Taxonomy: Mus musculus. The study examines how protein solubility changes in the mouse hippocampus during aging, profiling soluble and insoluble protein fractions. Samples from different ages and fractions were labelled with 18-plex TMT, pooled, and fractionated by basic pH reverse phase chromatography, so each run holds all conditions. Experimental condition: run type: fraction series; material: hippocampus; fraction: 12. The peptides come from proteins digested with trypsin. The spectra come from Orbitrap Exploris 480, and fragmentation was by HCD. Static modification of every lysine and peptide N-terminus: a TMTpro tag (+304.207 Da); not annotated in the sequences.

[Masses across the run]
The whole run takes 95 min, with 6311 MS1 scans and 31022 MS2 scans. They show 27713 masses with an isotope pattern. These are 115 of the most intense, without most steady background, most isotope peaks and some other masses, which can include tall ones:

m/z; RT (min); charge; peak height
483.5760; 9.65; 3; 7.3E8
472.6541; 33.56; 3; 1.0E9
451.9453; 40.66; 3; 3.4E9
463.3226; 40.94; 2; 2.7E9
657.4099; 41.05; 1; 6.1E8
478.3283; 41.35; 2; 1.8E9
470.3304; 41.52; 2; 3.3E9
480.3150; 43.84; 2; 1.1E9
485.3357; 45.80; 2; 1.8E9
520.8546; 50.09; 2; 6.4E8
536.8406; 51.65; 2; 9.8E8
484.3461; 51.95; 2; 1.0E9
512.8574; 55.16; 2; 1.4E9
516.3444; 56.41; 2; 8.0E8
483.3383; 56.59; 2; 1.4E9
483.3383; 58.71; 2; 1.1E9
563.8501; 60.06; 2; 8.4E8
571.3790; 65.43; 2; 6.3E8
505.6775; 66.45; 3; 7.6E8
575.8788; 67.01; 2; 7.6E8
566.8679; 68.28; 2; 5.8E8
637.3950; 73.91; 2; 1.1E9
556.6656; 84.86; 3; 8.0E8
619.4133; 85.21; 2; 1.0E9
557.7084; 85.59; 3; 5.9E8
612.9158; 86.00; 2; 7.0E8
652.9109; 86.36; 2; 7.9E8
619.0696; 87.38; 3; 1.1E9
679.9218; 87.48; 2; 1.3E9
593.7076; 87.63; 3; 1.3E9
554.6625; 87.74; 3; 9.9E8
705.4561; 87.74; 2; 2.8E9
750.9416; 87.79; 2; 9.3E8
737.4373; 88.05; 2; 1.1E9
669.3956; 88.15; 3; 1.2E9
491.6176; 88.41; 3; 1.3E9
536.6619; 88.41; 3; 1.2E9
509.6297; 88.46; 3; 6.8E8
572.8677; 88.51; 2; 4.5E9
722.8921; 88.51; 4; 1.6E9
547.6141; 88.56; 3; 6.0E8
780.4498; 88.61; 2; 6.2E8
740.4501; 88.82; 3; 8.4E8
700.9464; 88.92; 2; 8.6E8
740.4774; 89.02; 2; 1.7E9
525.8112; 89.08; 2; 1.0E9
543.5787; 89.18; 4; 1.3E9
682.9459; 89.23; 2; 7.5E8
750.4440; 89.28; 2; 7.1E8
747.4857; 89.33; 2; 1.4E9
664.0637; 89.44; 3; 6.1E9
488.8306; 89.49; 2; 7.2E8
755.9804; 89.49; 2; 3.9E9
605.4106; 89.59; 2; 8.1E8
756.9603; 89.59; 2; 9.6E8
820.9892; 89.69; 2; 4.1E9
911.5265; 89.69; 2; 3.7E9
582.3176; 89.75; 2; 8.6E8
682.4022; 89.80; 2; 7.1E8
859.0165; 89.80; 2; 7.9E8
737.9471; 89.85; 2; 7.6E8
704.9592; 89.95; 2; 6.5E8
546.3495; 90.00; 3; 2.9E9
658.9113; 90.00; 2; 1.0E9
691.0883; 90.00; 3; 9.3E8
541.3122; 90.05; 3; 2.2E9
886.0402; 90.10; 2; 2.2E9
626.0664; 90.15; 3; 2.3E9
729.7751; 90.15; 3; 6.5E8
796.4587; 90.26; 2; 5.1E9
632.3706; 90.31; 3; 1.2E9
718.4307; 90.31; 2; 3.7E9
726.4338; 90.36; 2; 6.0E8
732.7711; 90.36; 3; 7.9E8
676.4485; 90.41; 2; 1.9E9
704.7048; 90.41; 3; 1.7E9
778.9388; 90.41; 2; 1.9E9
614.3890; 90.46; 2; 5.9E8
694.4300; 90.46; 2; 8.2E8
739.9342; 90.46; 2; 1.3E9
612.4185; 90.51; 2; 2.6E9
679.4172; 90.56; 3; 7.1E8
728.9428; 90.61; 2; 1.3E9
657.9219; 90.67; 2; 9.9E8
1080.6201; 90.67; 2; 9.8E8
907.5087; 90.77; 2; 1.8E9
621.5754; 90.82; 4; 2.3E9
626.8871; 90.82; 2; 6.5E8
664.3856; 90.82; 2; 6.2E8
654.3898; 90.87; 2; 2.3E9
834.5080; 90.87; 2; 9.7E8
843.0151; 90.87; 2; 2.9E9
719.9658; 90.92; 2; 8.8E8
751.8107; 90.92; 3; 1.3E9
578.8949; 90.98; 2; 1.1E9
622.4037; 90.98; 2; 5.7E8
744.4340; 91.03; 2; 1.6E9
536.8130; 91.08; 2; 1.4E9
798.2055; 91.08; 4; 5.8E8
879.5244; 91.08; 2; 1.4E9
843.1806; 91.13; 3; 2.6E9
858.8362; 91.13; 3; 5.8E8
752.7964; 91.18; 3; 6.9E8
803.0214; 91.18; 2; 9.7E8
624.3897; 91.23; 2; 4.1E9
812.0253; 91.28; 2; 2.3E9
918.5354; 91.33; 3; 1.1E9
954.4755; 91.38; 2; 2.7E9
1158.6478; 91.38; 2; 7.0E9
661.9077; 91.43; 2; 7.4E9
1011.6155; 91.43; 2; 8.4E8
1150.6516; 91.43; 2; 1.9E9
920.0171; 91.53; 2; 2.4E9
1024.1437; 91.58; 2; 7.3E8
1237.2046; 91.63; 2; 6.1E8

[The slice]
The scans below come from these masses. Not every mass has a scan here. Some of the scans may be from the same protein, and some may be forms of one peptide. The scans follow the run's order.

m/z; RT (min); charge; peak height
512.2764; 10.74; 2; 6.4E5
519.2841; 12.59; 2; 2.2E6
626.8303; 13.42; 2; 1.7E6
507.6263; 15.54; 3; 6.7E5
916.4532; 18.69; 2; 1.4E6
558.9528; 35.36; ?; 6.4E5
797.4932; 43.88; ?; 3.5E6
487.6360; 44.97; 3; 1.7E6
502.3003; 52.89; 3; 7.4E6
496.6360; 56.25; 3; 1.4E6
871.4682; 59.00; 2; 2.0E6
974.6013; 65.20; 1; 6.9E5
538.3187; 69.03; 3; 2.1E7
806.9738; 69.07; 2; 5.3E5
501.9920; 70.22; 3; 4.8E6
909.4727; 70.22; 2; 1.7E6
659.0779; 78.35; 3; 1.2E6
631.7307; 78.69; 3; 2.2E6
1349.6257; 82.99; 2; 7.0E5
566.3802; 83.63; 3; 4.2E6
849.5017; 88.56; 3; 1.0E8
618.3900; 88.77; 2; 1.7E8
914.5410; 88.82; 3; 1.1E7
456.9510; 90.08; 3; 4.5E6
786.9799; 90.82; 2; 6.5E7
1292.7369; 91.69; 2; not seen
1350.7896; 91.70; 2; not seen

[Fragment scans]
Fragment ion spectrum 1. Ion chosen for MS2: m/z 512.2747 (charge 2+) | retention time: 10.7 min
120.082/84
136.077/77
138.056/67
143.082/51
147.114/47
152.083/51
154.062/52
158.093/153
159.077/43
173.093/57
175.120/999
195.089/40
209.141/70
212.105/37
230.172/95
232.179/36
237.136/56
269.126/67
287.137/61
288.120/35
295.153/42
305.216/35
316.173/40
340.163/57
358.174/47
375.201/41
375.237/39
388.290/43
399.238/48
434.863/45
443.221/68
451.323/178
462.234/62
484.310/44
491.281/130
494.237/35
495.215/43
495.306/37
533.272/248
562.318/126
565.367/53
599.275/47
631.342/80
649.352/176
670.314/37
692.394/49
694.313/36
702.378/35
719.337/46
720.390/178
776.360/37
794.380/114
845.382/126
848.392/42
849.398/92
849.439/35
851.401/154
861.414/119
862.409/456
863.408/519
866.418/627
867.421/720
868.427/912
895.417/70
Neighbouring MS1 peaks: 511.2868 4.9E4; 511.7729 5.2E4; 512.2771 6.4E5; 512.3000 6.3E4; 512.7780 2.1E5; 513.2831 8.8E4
Identified fragments: 175.120 [y1] | 375.201 [y3] | 462.234 [y4] | 533.272 [y5] | 491.281 [b2] | 562.318 [b3] | 649.352 [b4] | 720.390 [b5] | 849.439 [b6] | 158.093 [y1-NH3] | 287.137 [y2-NH3] | 358.174 [y3-NH3] | 631.342 [b4-H2O] | 702.378 [b5-H2O] | 692.394 [a5] | 288.120 [int(EAS)] | 305.216 [whole tag]
Best candidate: GEASAER (98%)

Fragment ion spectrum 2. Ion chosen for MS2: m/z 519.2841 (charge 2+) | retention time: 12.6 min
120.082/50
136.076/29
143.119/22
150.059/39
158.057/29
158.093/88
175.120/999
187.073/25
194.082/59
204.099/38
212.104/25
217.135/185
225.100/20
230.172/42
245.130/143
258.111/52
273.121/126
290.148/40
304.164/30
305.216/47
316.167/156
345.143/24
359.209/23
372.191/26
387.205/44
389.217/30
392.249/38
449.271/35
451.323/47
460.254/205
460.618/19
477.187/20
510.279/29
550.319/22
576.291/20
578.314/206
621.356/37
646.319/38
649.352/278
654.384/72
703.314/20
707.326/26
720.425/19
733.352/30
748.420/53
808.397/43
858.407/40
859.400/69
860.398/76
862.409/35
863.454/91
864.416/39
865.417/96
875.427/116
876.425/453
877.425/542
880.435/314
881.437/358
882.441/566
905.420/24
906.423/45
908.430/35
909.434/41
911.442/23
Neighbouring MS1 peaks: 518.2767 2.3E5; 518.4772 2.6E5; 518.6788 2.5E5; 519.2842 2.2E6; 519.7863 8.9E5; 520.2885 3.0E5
Identified fragments: 175.120 [y1] | 290.148 [y2] | 389.217 [y3] | 460.254 [y4] | 646.319 [y6] | 392.249 [b1] | 449.271 [b2] | 578.314 [b3] | 649.352 [b4] | 748.420 [b5] | 863.454 [b6] | 158.093 [y1-NH3] | 273.121 [y2-NH3] | 372.191 [y3-NH3] | 550.319 [a3] | 621.356 [a4] | 720.425 [a5] | 510.279 [precursor-H2O 2+] | 258.111 [int(GEA)] | 305.216 [whole tag]
Best candidate: SGEAVDR (99%)

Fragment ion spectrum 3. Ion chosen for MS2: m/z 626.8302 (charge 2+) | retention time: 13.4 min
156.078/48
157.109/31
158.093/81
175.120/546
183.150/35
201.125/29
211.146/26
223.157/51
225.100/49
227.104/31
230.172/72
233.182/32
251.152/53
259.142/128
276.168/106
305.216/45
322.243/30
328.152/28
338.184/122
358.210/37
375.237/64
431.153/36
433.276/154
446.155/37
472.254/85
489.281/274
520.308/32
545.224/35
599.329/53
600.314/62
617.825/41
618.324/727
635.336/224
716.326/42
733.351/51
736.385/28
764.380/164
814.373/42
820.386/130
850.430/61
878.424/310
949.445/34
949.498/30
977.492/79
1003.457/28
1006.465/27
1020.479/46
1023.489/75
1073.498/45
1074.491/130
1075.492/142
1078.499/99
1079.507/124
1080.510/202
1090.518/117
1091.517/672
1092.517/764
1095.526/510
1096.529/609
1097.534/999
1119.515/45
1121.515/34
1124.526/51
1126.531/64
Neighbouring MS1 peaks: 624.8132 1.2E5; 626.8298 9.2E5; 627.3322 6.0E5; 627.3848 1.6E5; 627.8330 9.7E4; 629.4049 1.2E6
Identified fragments: 175.120 [y1] | 276.168 [y2] | 375.237 [y3] | 489.281 [y4] | 618.324 [y5] | 733.351 [y6] | 820.386 [y7] | 433.276 [b1] | 520.308 [b2] | 635.336 [b3] | 764.380 [b4] | 878.424 [b5] | 977.492 [b6] | 157.109 [y1-H2O] | 158.093 [y1-NH3] | 259.142 [y2-NH3] | 358.210 [y3-NH3] | 472.254 [y4-NH3] | 600.314 [y5-H2O] | 716.326 [y6-NH3] | 736.385 [a4] | 850.430 [a5] | 949.498 [a6] | 617.825 [precursor-H2O 2+] | 446.155 [int(SDEN)] | 305.216 [whole tag]
Best candidate: QSDENVTR (99%)

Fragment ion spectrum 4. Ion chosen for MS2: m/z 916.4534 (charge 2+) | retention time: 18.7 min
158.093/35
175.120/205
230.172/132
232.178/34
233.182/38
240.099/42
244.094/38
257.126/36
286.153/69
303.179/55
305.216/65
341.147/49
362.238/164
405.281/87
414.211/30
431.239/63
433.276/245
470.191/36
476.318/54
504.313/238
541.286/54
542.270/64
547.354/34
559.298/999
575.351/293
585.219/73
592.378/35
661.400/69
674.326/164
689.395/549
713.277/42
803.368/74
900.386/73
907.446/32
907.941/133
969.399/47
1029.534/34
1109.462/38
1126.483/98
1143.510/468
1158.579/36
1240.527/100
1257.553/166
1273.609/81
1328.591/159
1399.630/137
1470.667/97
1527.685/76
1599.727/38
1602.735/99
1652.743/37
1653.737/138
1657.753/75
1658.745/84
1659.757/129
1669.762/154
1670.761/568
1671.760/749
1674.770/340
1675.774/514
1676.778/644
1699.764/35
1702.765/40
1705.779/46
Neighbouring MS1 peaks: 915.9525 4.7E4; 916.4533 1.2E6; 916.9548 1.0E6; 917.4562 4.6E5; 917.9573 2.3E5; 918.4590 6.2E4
Identified fragments: 175.120 [y1] | 303.179 [y2] | 431.239 [y3] | 559.298 [y4] | 674.326 [y5] | 803.368 [y6] | 1143.510 [y9] | 1257.553 [y10] | 1328.591 [y11] | 1399.630 [y12] | 1470.667 [y13] | 362.238 [b1] | 433.276 [b2] | 504.313 [b3] | 575.351 [b4] | 689.395 [b5] | 1029.534 [b8] | 1158.579 [b9] | 1273.609 [b10] | 158.093 [y1-NH3] | 286.153 [y2-NH3] | 414.211 [y3-NH3] | 541.286 [y4-H2O] | 542.270 [y4-NH3] | 900.386 [y7-NH3] | 1126.483 [y9-NH3] | 1240.527 [y10-NH3] | 405.281 [a2] | 476.318 [a3] | 547.354 [a4] | 661.400 [a5] | 907.446 [precursor-H2O 2+] | 907.941 [precursor-NH3 2+] | 244.094 [int(EN)] | 257.126 [int(QQ)] | 341.147 [int(NPE)] | 470.191 [int(PENE)] | 585.219 [int(PENED)] | 713.277 [int(PENEDQ)] | 305.216 [whole tag]
Best candidate: GAAANPENEDQQQR (99%)

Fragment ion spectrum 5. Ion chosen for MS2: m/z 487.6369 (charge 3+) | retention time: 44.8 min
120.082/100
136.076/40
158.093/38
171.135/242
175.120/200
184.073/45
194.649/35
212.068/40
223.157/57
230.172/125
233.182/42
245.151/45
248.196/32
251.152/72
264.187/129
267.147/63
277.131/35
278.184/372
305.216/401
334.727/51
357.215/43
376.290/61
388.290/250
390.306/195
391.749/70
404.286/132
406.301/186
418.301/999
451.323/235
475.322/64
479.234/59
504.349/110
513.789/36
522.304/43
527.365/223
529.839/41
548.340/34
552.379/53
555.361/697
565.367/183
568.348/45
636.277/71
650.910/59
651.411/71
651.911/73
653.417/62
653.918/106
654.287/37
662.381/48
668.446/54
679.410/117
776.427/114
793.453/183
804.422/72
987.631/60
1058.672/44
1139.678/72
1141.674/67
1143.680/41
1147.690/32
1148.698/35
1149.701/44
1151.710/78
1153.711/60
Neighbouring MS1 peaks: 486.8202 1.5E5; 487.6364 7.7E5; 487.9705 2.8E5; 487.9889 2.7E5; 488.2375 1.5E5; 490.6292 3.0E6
Identified fragments: 451.323 [y1] | 565.367 [y2] | 679.410 [y3] | 793.453 [y4] | 522.304 [y6 2+] | 418.301 [b1] | 555.361 [b2] | 278.184 [b2 2+] | 668.446 [b3] | 334.727 [b3 2+] | 391.749 [b4 2+] | 548.340 [y2-NH3] | 662.381 [y3-NH3] | 776.427 [y4-NH3] | 513.789 [y6-NH3 2+] | 390.306 [a1] | 527.365 [a2] | 223.157 [int(HI-CO)] | 251.152 [int(HI)] | 305.216 [whole tag]
Best candidate: LHINNNK (80%); LHLNNNK (15%)
Leucine and isoleucine cannot be told apart here.

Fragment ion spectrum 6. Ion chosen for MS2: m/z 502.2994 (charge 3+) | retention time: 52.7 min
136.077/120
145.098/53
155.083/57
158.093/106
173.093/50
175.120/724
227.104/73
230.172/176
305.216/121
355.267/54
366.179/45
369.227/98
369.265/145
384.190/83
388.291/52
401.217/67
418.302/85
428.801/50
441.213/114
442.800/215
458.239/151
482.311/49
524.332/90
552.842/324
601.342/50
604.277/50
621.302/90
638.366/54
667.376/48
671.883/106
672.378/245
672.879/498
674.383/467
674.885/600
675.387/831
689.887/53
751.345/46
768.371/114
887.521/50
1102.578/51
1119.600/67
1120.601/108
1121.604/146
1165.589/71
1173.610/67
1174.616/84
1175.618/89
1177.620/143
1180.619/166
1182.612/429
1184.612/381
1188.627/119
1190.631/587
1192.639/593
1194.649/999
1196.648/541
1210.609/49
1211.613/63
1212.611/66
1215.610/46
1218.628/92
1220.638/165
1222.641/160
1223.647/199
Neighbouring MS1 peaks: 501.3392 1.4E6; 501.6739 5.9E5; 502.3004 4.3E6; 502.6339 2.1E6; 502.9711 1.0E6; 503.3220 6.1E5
Identified fragments: 175.120 [y1] | 401.217 [y3] | 458.239 [y4] | 621.302 [y5] | 768.371 [y6] | 369.265 [b1 2+] | 442.800 [b2 2+] | 524.332 [b3 2+] | 552.842 [b4 2+] | 158.093 [y1-NH3] | 384.190 [y3-NH3] | 441.213 [y4-NH3] | 604.277 [y5-NH3] | 751.345 [y6-NH3] | 136.077 [Imm-Y] | 305.216 [whole tag]
Best candidate: KFYGPER (98%)

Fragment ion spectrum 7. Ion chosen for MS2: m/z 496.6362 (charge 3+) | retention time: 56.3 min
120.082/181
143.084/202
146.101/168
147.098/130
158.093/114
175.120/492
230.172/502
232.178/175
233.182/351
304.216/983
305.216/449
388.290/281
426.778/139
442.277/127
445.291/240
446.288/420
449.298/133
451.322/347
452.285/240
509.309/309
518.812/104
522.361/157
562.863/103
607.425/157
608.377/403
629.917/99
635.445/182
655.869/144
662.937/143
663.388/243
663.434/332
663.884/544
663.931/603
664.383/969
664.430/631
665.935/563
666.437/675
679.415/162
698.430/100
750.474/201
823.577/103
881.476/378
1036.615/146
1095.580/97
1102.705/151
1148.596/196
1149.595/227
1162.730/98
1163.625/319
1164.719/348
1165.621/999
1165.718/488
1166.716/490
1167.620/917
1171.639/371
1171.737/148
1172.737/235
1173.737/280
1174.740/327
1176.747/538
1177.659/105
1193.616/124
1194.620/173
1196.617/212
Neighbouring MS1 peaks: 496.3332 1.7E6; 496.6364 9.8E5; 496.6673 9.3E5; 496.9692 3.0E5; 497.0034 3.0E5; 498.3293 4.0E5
Identified fragments: 175.120 [y1] | 607.425 [y2] | 304.216 [y2 2+] | 1036.615 [y7] | 518.812 [y7 2+] | 452.285 [b1] | 509.309 [b2] | 608.377 [b3] | 679.415 [b4] | 881.476 [b6] | 158.093 [y1-NH3] | 120.082 [Imm-F] | 305.216 [whole tag]
Best candidate: FGVASDKR (98%)

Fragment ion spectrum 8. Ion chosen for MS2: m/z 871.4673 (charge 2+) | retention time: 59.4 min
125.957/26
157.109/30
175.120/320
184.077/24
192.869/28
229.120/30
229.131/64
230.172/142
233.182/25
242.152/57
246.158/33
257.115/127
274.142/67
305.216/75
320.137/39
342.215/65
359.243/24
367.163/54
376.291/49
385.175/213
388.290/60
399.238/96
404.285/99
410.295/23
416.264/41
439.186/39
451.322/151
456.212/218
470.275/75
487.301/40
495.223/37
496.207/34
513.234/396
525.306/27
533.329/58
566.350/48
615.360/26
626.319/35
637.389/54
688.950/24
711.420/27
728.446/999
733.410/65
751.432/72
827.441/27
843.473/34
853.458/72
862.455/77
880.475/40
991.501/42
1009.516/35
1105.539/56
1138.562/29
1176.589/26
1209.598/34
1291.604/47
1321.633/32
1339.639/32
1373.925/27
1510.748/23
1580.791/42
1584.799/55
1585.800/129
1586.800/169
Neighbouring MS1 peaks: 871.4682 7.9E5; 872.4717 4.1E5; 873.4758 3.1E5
Identified fragments: 451.322 [y1] | 566.350 [y2] | 637.389 [y3] | 751.432 [y4] | 880.475 [y5] | 1009.516 [y6] | 1138.562 [y7] | 1209.598 [y8] | 404.285 [b1] | 533.329 [b2] | 733.410 [b4] | 862.455 [b5] | 991.501 [b6] | 1105.539 [b7] | 1291.604 [b9] | 376.291 [a1] | 305.216 [whole tag]
Best candidate: VEAEEENADK (99%)

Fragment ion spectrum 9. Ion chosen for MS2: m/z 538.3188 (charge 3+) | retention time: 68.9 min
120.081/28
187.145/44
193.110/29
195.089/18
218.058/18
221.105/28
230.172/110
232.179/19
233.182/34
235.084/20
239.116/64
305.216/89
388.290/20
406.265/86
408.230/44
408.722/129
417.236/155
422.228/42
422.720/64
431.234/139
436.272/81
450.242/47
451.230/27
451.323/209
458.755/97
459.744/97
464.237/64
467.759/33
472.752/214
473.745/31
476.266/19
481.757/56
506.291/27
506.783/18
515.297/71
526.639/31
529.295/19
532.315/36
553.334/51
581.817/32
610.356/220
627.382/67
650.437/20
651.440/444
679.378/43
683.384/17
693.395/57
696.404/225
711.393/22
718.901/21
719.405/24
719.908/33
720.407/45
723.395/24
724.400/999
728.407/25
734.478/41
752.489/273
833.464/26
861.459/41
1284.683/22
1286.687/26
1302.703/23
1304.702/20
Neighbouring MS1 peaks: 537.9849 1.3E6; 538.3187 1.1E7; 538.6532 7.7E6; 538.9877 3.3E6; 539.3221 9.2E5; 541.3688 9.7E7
Identified fragments: 451.323 [y1] | 651.440 [y3] | 752.489 [y4] | 406.265 [b1] | 553.334 [b2] | 610.356 [b3] | 724.400 [b4] | 861.459 [b5] | 431.234 [b5 2+] | 481.757 [b6 2+] | 581.817 [b8 2+] | 734.478 [y4-H2O] | 436.272 [y5-H2O 2+] | 422.228 [b5-H2O 2+] | 422.720 [b5-NH3 2+] | 472.752 [b6-H2O 2+] | 529.295 [b7-H2O 2+] | 696.404 [a4] | 833.464 [a5] | 532.315 [precursor-H2O 3+] | 221.105 [int(HT-H2O)] | 239.116 [int(HT)] | 120.081 [Imm-F] | 305.216 [whole tag]
Best candidate: TFGNHTLSK (99%)

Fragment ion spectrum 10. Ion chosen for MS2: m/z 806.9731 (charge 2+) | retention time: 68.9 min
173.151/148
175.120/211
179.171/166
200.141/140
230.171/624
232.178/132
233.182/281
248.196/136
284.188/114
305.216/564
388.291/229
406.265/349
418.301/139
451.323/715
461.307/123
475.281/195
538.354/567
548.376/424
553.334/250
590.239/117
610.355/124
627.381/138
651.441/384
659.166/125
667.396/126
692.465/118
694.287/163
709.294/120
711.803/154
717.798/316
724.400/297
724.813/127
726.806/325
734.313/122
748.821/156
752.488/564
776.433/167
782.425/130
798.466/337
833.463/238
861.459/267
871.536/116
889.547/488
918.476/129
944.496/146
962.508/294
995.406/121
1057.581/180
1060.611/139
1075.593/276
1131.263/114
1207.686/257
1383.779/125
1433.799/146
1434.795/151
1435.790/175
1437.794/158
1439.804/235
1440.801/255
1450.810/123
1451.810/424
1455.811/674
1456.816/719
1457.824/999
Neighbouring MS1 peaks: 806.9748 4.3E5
Same neutral mass as scan 9, at another charge and at about the same time. Shared peaks include that scan's b1, b2, b3, b4, b5, y1, y3 and y4.
Identified fragments: 451.323 [y1] | 538.354 [y2] | 651.441 [y3] | 752.488 [y4] | 889.547 [y5] | 1060.611 [y7] | 1207.686 [y8] | 406.265 [b1] | 553.334 [b2] | 610.355 [b3] | 724.400 [b4] | 861.459 [b5] | 962.508 [b6] | 1075.593 [b7] | 871.536 [y5-H2O] | 944.496 [b6-H2O] | 1057.581 [b7-H2O] | 833.463 [a5] | 798.466 [precursor-NH3 2+] | 305.216 [whole tag]
Best candidate: TFGNHTLSK (99%)

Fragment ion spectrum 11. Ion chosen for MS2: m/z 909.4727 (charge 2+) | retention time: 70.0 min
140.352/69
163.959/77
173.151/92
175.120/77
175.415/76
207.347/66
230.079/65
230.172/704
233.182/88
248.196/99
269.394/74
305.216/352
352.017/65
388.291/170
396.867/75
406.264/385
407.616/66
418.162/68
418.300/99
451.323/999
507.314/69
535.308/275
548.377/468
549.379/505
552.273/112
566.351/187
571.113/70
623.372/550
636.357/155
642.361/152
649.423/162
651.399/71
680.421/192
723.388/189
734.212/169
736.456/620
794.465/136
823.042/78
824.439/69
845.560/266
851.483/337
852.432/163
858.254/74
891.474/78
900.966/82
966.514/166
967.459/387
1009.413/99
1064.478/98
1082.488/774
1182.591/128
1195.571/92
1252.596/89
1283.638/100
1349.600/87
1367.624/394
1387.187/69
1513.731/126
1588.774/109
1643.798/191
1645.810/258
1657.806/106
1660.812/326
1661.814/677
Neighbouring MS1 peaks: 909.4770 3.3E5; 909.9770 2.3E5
Identified fragments: 451.323 [y1] | 566.351 [y2] | 623.372 [y3] | 736.456 [y4] | 851.483 [y5] | 966.514 [y6] | 1182.591 [y8] | 1283.638 [y9] | 406.264 [b1] | 535.308 [b2] | 636.357 [b3] | 723.388 [b4] | 852.432 [b5] | 967.459 [b6] | 1082.488 [b7] | 1195.571 [b8] | 1252.596 [b9] | 1367.624 [b10] | 1064.478 [b7-H2O] | 1349.600 [b10-H2O] | 507.314 [a2] | 824.439 [a5] | 900.966 [precursor-NH3 2+] | 305.216 [whole tag]
Best candidate: TETSEDDLGDK (99%)

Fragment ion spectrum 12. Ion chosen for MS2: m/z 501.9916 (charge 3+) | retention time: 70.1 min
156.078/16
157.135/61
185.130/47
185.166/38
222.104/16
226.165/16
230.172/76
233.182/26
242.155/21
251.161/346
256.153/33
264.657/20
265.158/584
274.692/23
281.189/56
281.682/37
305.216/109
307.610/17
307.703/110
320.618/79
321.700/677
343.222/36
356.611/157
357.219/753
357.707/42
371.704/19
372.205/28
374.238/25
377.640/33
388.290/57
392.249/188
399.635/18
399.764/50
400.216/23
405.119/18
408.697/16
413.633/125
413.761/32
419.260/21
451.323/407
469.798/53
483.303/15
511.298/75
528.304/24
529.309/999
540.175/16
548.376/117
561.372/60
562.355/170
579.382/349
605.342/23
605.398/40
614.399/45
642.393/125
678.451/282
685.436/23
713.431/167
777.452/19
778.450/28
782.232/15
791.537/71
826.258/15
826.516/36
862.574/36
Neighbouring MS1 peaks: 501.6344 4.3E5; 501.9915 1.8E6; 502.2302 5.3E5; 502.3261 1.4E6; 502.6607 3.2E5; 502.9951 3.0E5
Identified fragments: 451.323 [y1] | 226.165 [y1 2+] | 579.382 [y2] | 678.451 [y3] | 791.537 [y4] | 862.574 [y5] | 392.249 [b1] | 529.309 [b2] | 265.158 [b2 2+] | 642.393 [b3] | 321.700 [b3 2+] | 713.431 [b4] | 357.219 [b4 2+] | 826.516 [b5] | 413.761 [b5 2+] | 561.372 [y2-H2O] | 562.355 [y2-NH3] | 281.682 [y2-NH3 2+] | 511.298 [b2-H2O] | 256.153 [b2-H2O 2+] | 614.399 [a3] | 685.436 [a4] | 157.135 [int(LA-CO)] | 185.130 [int(LA)] | 305.216 [whole tag]
Best candidate: SHLAIVQK (99%)

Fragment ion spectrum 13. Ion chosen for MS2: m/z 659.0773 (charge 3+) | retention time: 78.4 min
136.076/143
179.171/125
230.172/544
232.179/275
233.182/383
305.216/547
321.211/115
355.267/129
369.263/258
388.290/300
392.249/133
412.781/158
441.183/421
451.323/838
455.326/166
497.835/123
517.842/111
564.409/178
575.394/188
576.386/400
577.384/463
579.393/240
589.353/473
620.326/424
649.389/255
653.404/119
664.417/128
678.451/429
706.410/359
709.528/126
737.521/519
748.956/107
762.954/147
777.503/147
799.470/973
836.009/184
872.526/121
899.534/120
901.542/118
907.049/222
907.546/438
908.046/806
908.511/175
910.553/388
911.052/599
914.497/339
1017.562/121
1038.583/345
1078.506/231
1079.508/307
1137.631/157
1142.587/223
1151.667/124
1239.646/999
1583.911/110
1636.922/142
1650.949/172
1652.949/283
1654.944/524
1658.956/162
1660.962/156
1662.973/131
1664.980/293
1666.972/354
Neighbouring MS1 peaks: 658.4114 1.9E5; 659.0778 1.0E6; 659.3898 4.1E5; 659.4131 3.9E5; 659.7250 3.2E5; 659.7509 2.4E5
Identified fragments: 451.323 [y1] | 564.409 [y2] | 678.451 [y3] | 1038.583 [y7] | 1151.667 [y8] | 392.249 [b1] | 412.781 [b2 2+] | 497.835 [b4 2+] | 649.389 [b7 2+] | 706.410 [b8 2+] | 762.954 [b9 2+] | 653.404 [precursor-NH3 3+] | 305.216 [whole tag]
Best candidate: SKIGSTDNIK (99%)

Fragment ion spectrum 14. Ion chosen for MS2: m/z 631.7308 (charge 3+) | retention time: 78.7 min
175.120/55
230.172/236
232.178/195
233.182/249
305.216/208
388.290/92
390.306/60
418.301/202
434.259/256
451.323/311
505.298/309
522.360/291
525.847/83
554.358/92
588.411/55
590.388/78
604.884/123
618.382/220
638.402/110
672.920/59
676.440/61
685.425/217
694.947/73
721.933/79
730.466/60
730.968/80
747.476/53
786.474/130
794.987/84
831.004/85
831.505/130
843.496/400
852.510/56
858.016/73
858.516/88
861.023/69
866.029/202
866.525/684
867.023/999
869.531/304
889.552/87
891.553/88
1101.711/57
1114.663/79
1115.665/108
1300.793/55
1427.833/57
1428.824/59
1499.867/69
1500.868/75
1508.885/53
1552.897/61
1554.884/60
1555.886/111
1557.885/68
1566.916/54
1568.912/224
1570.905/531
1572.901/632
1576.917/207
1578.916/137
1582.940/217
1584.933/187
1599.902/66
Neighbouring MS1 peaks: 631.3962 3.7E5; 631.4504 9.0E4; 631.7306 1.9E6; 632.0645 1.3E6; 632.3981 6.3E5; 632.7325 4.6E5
Identified fragments: 451.323 [y1] | 522.360 [y2] | 685.425 [y3] | 786.474 [y4] | 843.496 [y5] | 638.402 [y6 2+] | 694.947 [y7 2+] | 730.466 [y8 2+] | 434.259 [b1] | 505.298 [b2] | 618.382 [b3] | 525.847 [b4 2+] | 554.358 [b5 2+] | 604.884 [b6 2+] | 721.933 [b8 2+] | 590.388 [a3] | 305.216 [whole tag] | 730.968 [y8 2+ isotope]
Best candidate: EAIKGTYAK (99%)

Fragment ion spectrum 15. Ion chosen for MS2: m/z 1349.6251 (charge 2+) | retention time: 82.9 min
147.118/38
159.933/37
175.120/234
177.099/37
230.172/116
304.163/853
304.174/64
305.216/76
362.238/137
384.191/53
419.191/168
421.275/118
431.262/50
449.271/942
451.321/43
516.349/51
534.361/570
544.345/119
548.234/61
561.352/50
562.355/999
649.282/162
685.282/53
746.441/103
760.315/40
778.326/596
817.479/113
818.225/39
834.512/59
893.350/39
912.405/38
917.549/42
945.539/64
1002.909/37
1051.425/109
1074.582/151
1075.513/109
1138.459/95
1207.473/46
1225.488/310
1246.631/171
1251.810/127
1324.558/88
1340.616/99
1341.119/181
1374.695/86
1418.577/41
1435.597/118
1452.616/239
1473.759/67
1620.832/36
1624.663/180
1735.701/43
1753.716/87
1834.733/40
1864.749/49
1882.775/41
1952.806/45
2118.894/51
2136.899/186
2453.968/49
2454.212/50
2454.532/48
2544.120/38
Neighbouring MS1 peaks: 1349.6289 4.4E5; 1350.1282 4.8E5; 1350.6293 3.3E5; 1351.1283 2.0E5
Identified fragments: 175.120 [y1] | 304.163 [y2] | 419.191 [y3] | 548.234 [y4] | 649.282 [y5] | 778.326 [y6] | 893.350 [y7] | 1051.425 [y9] | 1138.459 [y10] | 1225.488 [y11] | 1324.558 [y12] | 1452.616 [y13] | 1624.663 [y15] | 1753.716 [y16] | 1952.806 [y18] | 2136.899 [y20] | 362.238 [b1] | 449.271 [b2] | 562.355 [b3] | 746.441 [b5] | 817.479 [b6] | 945.539 [b7] | 1074.582 [b8] | 1246.631 [b10] | 1374.695 [b11] | 1473.759 [b12] | 760.315 [y6-H2O] | 1207.473 [y11-H2O] | 1435.597 [y13-NH3] | 1735.701 [y16-H2O] | 1864.749 [y17-NH3] | 2118.894 [y20-H2O] | 431.262 [b2-H2O] | 544.345 [b3-H2O] | 421.275 [a2] | 534.361 [a3] | 917.549 [a7] | 1340.616 [precursor-H2O 2+] | 1341.119 [precursor-NH3 2+] | 384.191 [int(PSAQ)] | 305.216 [whole tag]
Best candidate: GSIPSAQEGDQVSSSADETEDER (99%)

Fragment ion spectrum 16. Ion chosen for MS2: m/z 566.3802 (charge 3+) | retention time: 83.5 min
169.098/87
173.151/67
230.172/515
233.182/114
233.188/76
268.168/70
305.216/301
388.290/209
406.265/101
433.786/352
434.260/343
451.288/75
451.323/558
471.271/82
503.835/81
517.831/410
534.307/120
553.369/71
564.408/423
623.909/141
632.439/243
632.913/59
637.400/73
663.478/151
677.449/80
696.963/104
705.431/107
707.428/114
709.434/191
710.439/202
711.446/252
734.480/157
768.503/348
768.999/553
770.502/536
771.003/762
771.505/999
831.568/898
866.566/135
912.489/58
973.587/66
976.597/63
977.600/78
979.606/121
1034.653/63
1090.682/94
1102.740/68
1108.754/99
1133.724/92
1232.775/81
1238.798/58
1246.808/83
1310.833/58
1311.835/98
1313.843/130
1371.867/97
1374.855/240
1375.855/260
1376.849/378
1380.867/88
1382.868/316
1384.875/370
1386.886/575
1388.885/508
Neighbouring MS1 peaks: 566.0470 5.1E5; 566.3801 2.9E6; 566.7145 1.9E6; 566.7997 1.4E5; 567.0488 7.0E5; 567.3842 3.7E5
Identified fragments: 451.323 [y1] | 564.408 [y2] | 663.478 [y3] | 831.568 [y5] | 632.439 [y6 2+] | 434.260 [b1] | 866.566 [b2] | 433.786 [b2 2+] | 1034.653 [b4] | 517.831 [b4 2+] | 1133.724 [b5] | 1246.808 [b6] | 623.909 [b6 2+] | 406.265 [a1] | 268.168 [int(PAV)] | 305.216 [whole tag]
Best candidate: EKPAVLK (90%)

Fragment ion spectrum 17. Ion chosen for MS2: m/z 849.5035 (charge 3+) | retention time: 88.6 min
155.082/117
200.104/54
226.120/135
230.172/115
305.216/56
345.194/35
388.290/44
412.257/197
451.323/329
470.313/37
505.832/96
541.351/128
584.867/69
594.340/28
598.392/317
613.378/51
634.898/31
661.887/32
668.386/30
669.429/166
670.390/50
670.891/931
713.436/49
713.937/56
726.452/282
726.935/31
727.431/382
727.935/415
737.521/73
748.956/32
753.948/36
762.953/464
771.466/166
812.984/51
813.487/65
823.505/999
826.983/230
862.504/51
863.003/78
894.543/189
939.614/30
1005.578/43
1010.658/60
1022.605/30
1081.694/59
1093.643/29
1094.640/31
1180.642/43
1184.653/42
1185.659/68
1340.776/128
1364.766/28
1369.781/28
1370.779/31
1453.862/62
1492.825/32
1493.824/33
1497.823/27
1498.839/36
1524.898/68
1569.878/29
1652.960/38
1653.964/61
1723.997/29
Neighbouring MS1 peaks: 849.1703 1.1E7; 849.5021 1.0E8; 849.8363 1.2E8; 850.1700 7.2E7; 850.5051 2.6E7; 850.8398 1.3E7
Identified fragments: 451.323 [y1] | 598.392 [y2] | 669.429 [y3] | 726.452 [y4] | 823.505 [y5] | 412.257 [y5 2+] | 894.543 [y6] | 1022.605 [y7] | 1093.643 [y8] | 737.521 [b1] | 939.614 [b3] | 470.313 [b3 2+] | 1010.658 [b4] | 505.832 [b4 2+] | 1081.694 [b5] | 541.351 [b5 2+] | 584.867 [b6 2+] | 613.378 [b7 2+] | 1340.776 [b8] | 670.891 [b8 2+] | 1453.862 [b9] | 727.431 [b9 2+] | 1524.898 [b10] | 762.953 [b10 2+] | 1652.960 [b11] | 826.983 [b11 2+] | 1723.997 [b12] | 862.504 [b12 2+] | 1005.578 [y7-NH3] | 661.887 [b8-H2O 2+] | 753.948 [b10-H2O 2+] | 155.082 [int(PG)] | 200.104 [int(AQ)] | 226.120 [int(APG)] | 305.216 [whole tag] | 727.935 [b9 2+ isotope] | 863.003 [b12 2+ isotope] | 1094.640 [y8 isotope] | 1653.964 [b11 isotope]
Best candidate: KTTAASGDLAQAPGAFK (99%)

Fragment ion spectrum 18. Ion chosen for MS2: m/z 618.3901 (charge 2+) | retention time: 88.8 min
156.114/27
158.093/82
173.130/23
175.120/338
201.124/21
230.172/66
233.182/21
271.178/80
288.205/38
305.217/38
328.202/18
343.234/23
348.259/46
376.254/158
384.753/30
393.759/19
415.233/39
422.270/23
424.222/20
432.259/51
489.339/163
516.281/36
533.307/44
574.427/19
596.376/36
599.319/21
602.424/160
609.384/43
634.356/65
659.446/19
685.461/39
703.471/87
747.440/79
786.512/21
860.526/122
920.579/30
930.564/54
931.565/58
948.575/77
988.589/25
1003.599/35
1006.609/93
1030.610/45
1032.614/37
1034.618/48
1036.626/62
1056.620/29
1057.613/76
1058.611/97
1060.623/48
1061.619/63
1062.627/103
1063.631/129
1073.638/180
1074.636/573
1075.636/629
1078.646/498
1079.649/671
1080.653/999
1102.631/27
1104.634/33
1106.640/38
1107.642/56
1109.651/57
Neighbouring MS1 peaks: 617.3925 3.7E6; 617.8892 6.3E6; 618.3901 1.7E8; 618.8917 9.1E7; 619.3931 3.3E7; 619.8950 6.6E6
Identified fragments: 175.120 [y1] | 288.205 [y2] | 432.259 [y4] | 533.307 [y5] | 634.356 [y6] | 747.440 [y7] | 860.526 [y8] | 376.254 [b1] | 489.339 [b2] | 602.424 [b3] | 703.471 [b4] | 948.575 [b7] | 158.093 [y1-NH3] | 271.178 [y2-NH3] | 415.233 [y4-NH3] | 516.281 [y5-NH3] | 685.461 [b4-H2O] | 786.512 [b5-H2O] | 930.564 [b7-H2O] | 348.259 [a1] | 574.427 [a3] | 920.579 [a7] | 609.384 [precursor-H2O 2+] | 305.217 [whole tag] | 931.565 [b7-H2O isotope]
Best candidate: ALLTTGSLR (99%)

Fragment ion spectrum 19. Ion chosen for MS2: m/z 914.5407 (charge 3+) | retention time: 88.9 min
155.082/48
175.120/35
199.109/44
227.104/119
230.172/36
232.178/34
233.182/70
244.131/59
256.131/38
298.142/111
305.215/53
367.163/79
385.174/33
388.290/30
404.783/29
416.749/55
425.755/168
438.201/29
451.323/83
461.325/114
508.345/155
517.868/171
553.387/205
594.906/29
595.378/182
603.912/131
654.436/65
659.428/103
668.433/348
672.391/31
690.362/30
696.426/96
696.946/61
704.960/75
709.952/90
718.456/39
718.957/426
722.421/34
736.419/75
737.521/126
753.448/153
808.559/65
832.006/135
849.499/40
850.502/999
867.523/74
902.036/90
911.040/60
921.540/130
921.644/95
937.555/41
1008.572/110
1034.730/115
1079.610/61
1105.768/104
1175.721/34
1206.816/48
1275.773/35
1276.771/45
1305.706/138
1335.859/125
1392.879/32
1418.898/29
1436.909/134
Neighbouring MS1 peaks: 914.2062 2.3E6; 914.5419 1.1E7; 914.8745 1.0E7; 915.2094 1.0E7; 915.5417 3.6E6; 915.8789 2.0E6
Identified fragments: 451.323 [y1] | 508.345 [y2] | 595.378 [y3] | 696.426 [y4] | 753.448 [y5] | 850.502 [y6] | 425.755 [y6 2+] | 921.540 [y7] | 1008.572 [y8] | 1079.610 [y9] | 1305.706 [y11] | 737.521 [b1] | 808.559 [b2] | 404.783 [b2 2+] | 921.644 [b3] | 461.325 [b3 2+] | 1034.730 [b4] | 517.868 [b4 2+] | 1105.768 [b5] | 553.387 [b5 2+] | 1206.816 [b6] | 603.912 [b6 2+] | 1335.859 [b7] | 668.433 [b7 2+] | 1436.909 [b8] | 718.957 [b8 2+] | 832.006 [b10 2+] | 867.523 [b11 2+] | 911.040 [b12 2+] | 736.419 [y5-NH3] | 416.749 [y6-H2O 2+] | 594.906 [b6-H2O 2+] | 659.428 [b7-H2O 2+] | 1418.898 [b8-H2O] | 709.952 [b8-H2O 2+] | 902.036 [b12-H2O 2+] | 937.555 [b13-H2O 2+] | 155.082 [int(PG)] | 199.109 [int(TP)] | 227.104 [int(PE)] | 256.131 [int(SAP)] | 298.142 [int(PEA)] | 385.174 [int(PEAS)] | 305.215 [whole tag]
Best candidate: KALLATETPEASAPGTSGK (99%)

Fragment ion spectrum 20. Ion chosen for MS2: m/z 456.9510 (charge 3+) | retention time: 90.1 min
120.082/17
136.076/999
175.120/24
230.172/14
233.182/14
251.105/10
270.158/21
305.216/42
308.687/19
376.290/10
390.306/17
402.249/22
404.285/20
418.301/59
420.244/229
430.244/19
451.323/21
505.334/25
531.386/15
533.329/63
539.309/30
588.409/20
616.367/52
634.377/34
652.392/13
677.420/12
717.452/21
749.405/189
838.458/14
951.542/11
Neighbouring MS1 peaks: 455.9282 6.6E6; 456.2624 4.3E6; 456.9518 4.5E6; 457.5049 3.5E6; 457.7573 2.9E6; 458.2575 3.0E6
Identified fragments: 175.120 [y1] | 402.249 [y3] | 539.309 [y4] | 270.158 [y4 2+] | 652.392 [y5] | 838.458 [y7] | 951.542 [y8] | 418.301 [b1] | 531.386 [b2] | 588.409 [b3] | 717.452 [b4] | 390.306 [a1] | 305.216 [whole tag]
Best candidate: LLGELHNLR (90%)

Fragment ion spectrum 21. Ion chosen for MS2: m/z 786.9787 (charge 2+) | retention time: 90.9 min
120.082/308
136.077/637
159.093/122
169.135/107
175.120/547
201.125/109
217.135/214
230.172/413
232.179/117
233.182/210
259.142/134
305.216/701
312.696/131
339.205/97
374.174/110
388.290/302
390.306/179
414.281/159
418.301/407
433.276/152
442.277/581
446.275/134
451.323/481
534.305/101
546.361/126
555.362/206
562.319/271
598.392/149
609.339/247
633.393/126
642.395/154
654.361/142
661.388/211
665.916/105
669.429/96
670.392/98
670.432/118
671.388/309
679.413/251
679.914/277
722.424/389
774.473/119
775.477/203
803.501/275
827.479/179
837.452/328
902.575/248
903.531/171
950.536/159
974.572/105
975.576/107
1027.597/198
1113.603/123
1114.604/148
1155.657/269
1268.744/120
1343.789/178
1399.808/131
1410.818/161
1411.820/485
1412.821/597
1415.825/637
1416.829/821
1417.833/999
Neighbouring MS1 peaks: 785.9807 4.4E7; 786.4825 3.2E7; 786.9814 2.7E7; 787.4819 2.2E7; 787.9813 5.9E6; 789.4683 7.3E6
Identified fragments: 175.120 [y1] | 671.388 [y7] | 827.479 [y9] | 1027.597 [y11] | 1155.657 [y12] | 418.301 [b1] | 546.361 [b2] | 633.393 [b3] | 803.501 [b5] | 902.575 [b6] | 654.361 [y7-NH3] | 390.306 [a1] | 305.216 [whole tag]
Best candidate: LQSLGVPVAAASR (99%)

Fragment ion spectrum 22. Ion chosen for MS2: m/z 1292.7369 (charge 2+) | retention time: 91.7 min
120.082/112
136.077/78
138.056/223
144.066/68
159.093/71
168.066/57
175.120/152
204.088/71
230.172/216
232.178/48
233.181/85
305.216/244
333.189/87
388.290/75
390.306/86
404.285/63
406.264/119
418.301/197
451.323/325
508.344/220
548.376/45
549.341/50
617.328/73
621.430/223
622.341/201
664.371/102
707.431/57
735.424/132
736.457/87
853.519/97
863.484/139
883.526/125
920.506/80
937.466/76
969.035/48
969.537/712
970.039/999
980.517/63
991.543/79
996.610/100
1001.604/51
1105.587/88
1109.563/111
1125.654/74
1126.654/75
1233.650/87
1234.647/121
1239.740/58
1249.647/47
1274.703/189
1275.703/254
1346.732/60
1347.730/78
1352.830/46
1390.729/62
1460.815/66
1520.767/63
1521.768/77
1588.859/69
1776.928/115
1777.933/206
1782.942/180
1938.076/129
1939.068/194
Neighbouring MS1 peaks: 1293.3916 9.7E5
Identified fragments: 451.323 [y1] | 508.344 [y2] | 621.430 [y3] | 736.457 [y4] | 883.526 [y5] | 996.610 [y6] | 1125.654 [y7] | 406.264 [b1] | 622.341 [b3] | 735.424 [b4] | 863.484 [b5] | 920.506 [b6] | 991.543 [b7] | 1105.587 [b8] | 1233.650 [b9] | 1346.732 [b10] | 1588.859 [b12] | 707.431 [a4] | 120.082 [Imm-F] | 305.216 [whole tag] | 1126.654 [y7 isotope] | 1234.647 [b9 isotope] | 1347.730 [b10 isotope]
Best candidate: TSEIQGANQLLELFDLGK (99%)

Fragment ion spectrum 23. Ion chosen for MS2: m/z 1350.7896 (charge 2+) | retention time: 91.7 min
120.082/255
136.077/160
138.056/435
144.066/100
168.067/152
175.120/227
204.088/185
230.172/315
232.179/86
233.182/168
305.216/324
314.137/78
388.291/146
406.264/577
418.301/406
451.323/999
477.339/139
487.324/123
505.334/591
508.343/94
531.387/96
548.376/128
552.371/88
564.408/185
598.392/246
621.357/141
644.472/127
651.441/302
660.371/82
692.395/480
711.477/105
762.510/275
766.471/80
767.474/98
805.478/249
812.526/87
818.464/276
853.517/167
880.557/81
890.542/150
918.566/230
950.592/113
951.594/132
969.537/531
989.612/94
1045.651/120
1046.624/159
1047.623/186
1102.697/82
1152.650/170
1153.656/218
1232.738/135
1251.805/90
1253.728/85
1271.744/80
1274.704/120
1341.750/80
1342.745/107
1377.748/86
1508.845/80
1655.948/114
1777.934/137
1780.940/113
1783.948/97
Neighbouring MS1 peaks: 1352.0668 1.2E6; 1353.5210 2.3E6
Identified fragments: 451.323 [y1] | 598.392 [y2] | 711.477 [y3] | 812.526 [y4] | 1274.704 [y8] | 406.264 [b1] | 621.357 [b3] | 692.395 [b4] | 805.478 [b5] | 918.566 [b6] | 1046.624 [b7] | 120.082 [Imm-F] | 305.216 [whole tag] | 1047.623 [b7 isotope]
Best candidate: TSQAILQPVLAAEDFTIFK (99%)

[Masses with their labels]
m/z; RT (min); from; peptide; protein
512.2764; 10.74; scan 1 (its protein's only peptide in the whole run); GEASAER; Tbcc (or a close relative) (rests on one peptide)
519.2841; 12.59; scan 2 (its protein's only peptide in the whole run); SGEAVDR; Cul4a (rests on one peptide)
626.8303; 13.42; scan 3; QSDENVTR; Btbd8
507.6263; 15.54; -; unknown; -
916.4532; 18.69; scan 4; GAAANPENEDQQQR; Tln2
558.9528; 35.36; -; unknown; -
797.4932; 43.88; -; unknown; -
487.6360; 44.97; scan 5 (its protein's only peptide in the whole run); LHINNNK (I or L uncertain); Slitrk1 (or a close relative) (rests on one peptide)
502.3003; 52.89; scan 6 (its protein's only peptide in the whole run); KFYGPER; Prxl2a (rests on one peptide)
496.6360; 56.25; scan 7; FGVASDKR; Pcm1
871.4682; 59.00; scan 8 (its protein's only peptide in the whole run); VEAEEENADK; Satb2 (rests on one peptide)
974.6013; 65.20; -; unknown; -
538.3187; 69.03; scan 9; TFGNHTLSK; Oxr1
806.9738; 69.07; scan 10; TFGNHTLSK; Oxr1
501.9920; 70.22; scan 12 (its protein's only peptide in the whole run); SHLAIVQK; Cnnm3 (or a close relative) (rests on one peptide)
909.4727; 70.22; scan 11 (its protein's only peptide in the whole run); TETSEDDLGDK; Reep2 (rests on one peptide)
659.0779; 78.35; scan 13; SKIGSTDNIK; Map2
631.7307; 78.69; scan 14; EAIKGTYAK; Synj1
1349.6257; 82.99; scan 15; GSIPSAQEGDQVSSSADETEDER; Btbd8
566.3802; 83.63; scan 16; EKPAVLK; Oxr1
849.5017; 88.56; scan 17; KTTAASGDLAQAPGAFK; Map2
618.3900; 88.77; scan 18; ALLTTGSLR; Synj1
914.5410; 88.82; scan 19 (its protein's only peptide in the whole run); KALLATETPEASAPGTSGK; Rsl1d1 (rests on one peptide)
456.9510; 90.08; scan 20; LLGELHNLR; Pcm1
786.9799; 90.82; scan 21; LQSLGVPVAAASR; Mdp1
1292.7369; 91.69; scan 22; TSEIQGANQLLELFDLGK; Mdp1
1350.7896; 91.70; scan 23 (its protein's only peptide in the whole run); TSQAILQPVLAAEDFTIFK; Cfap36 (rests on one peptide)

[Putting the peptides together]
- Scans 3 and 15: 2 peptides of BTB/POZ domain-containing protein 8 (Btbd8, D3YUB6). These scans cover residues 864-871 and 1326-1348 of its 1751 residues.
- Scans 7 and 20: 2 peptides of Pericentriolar material 1 protein (Pcm1, Q9R0L6). These scans cover residues 52-59 and 413-421 of its 2025 residues.
- Scans 9, 10 and 16: 2 peptides of Oxidation resistance protein 1 (Oxr1, Q4KMM3). These scans cover residues 471-477 and 843-851 of its 866 residues.
- Scans 13 and 17: 2 peptides of Microtubule-associated protein 2 (Map2, P20357). These scans cover residues 1510-1526 and 1676-1685 of its 1828 residues.
- Scans 14 and 18: 2 peptides of Synaptojanin-1 (Synj1, Q8CHC4). These scans cover residues 47-55 and 495-503 of its 1574 residues.
- Scans 21 and 22: 2 peptides of Magnesium-dependent phosphatase 1 (Mdp1, Q9D967). These scans cover residues 58-88 of its 164 residues.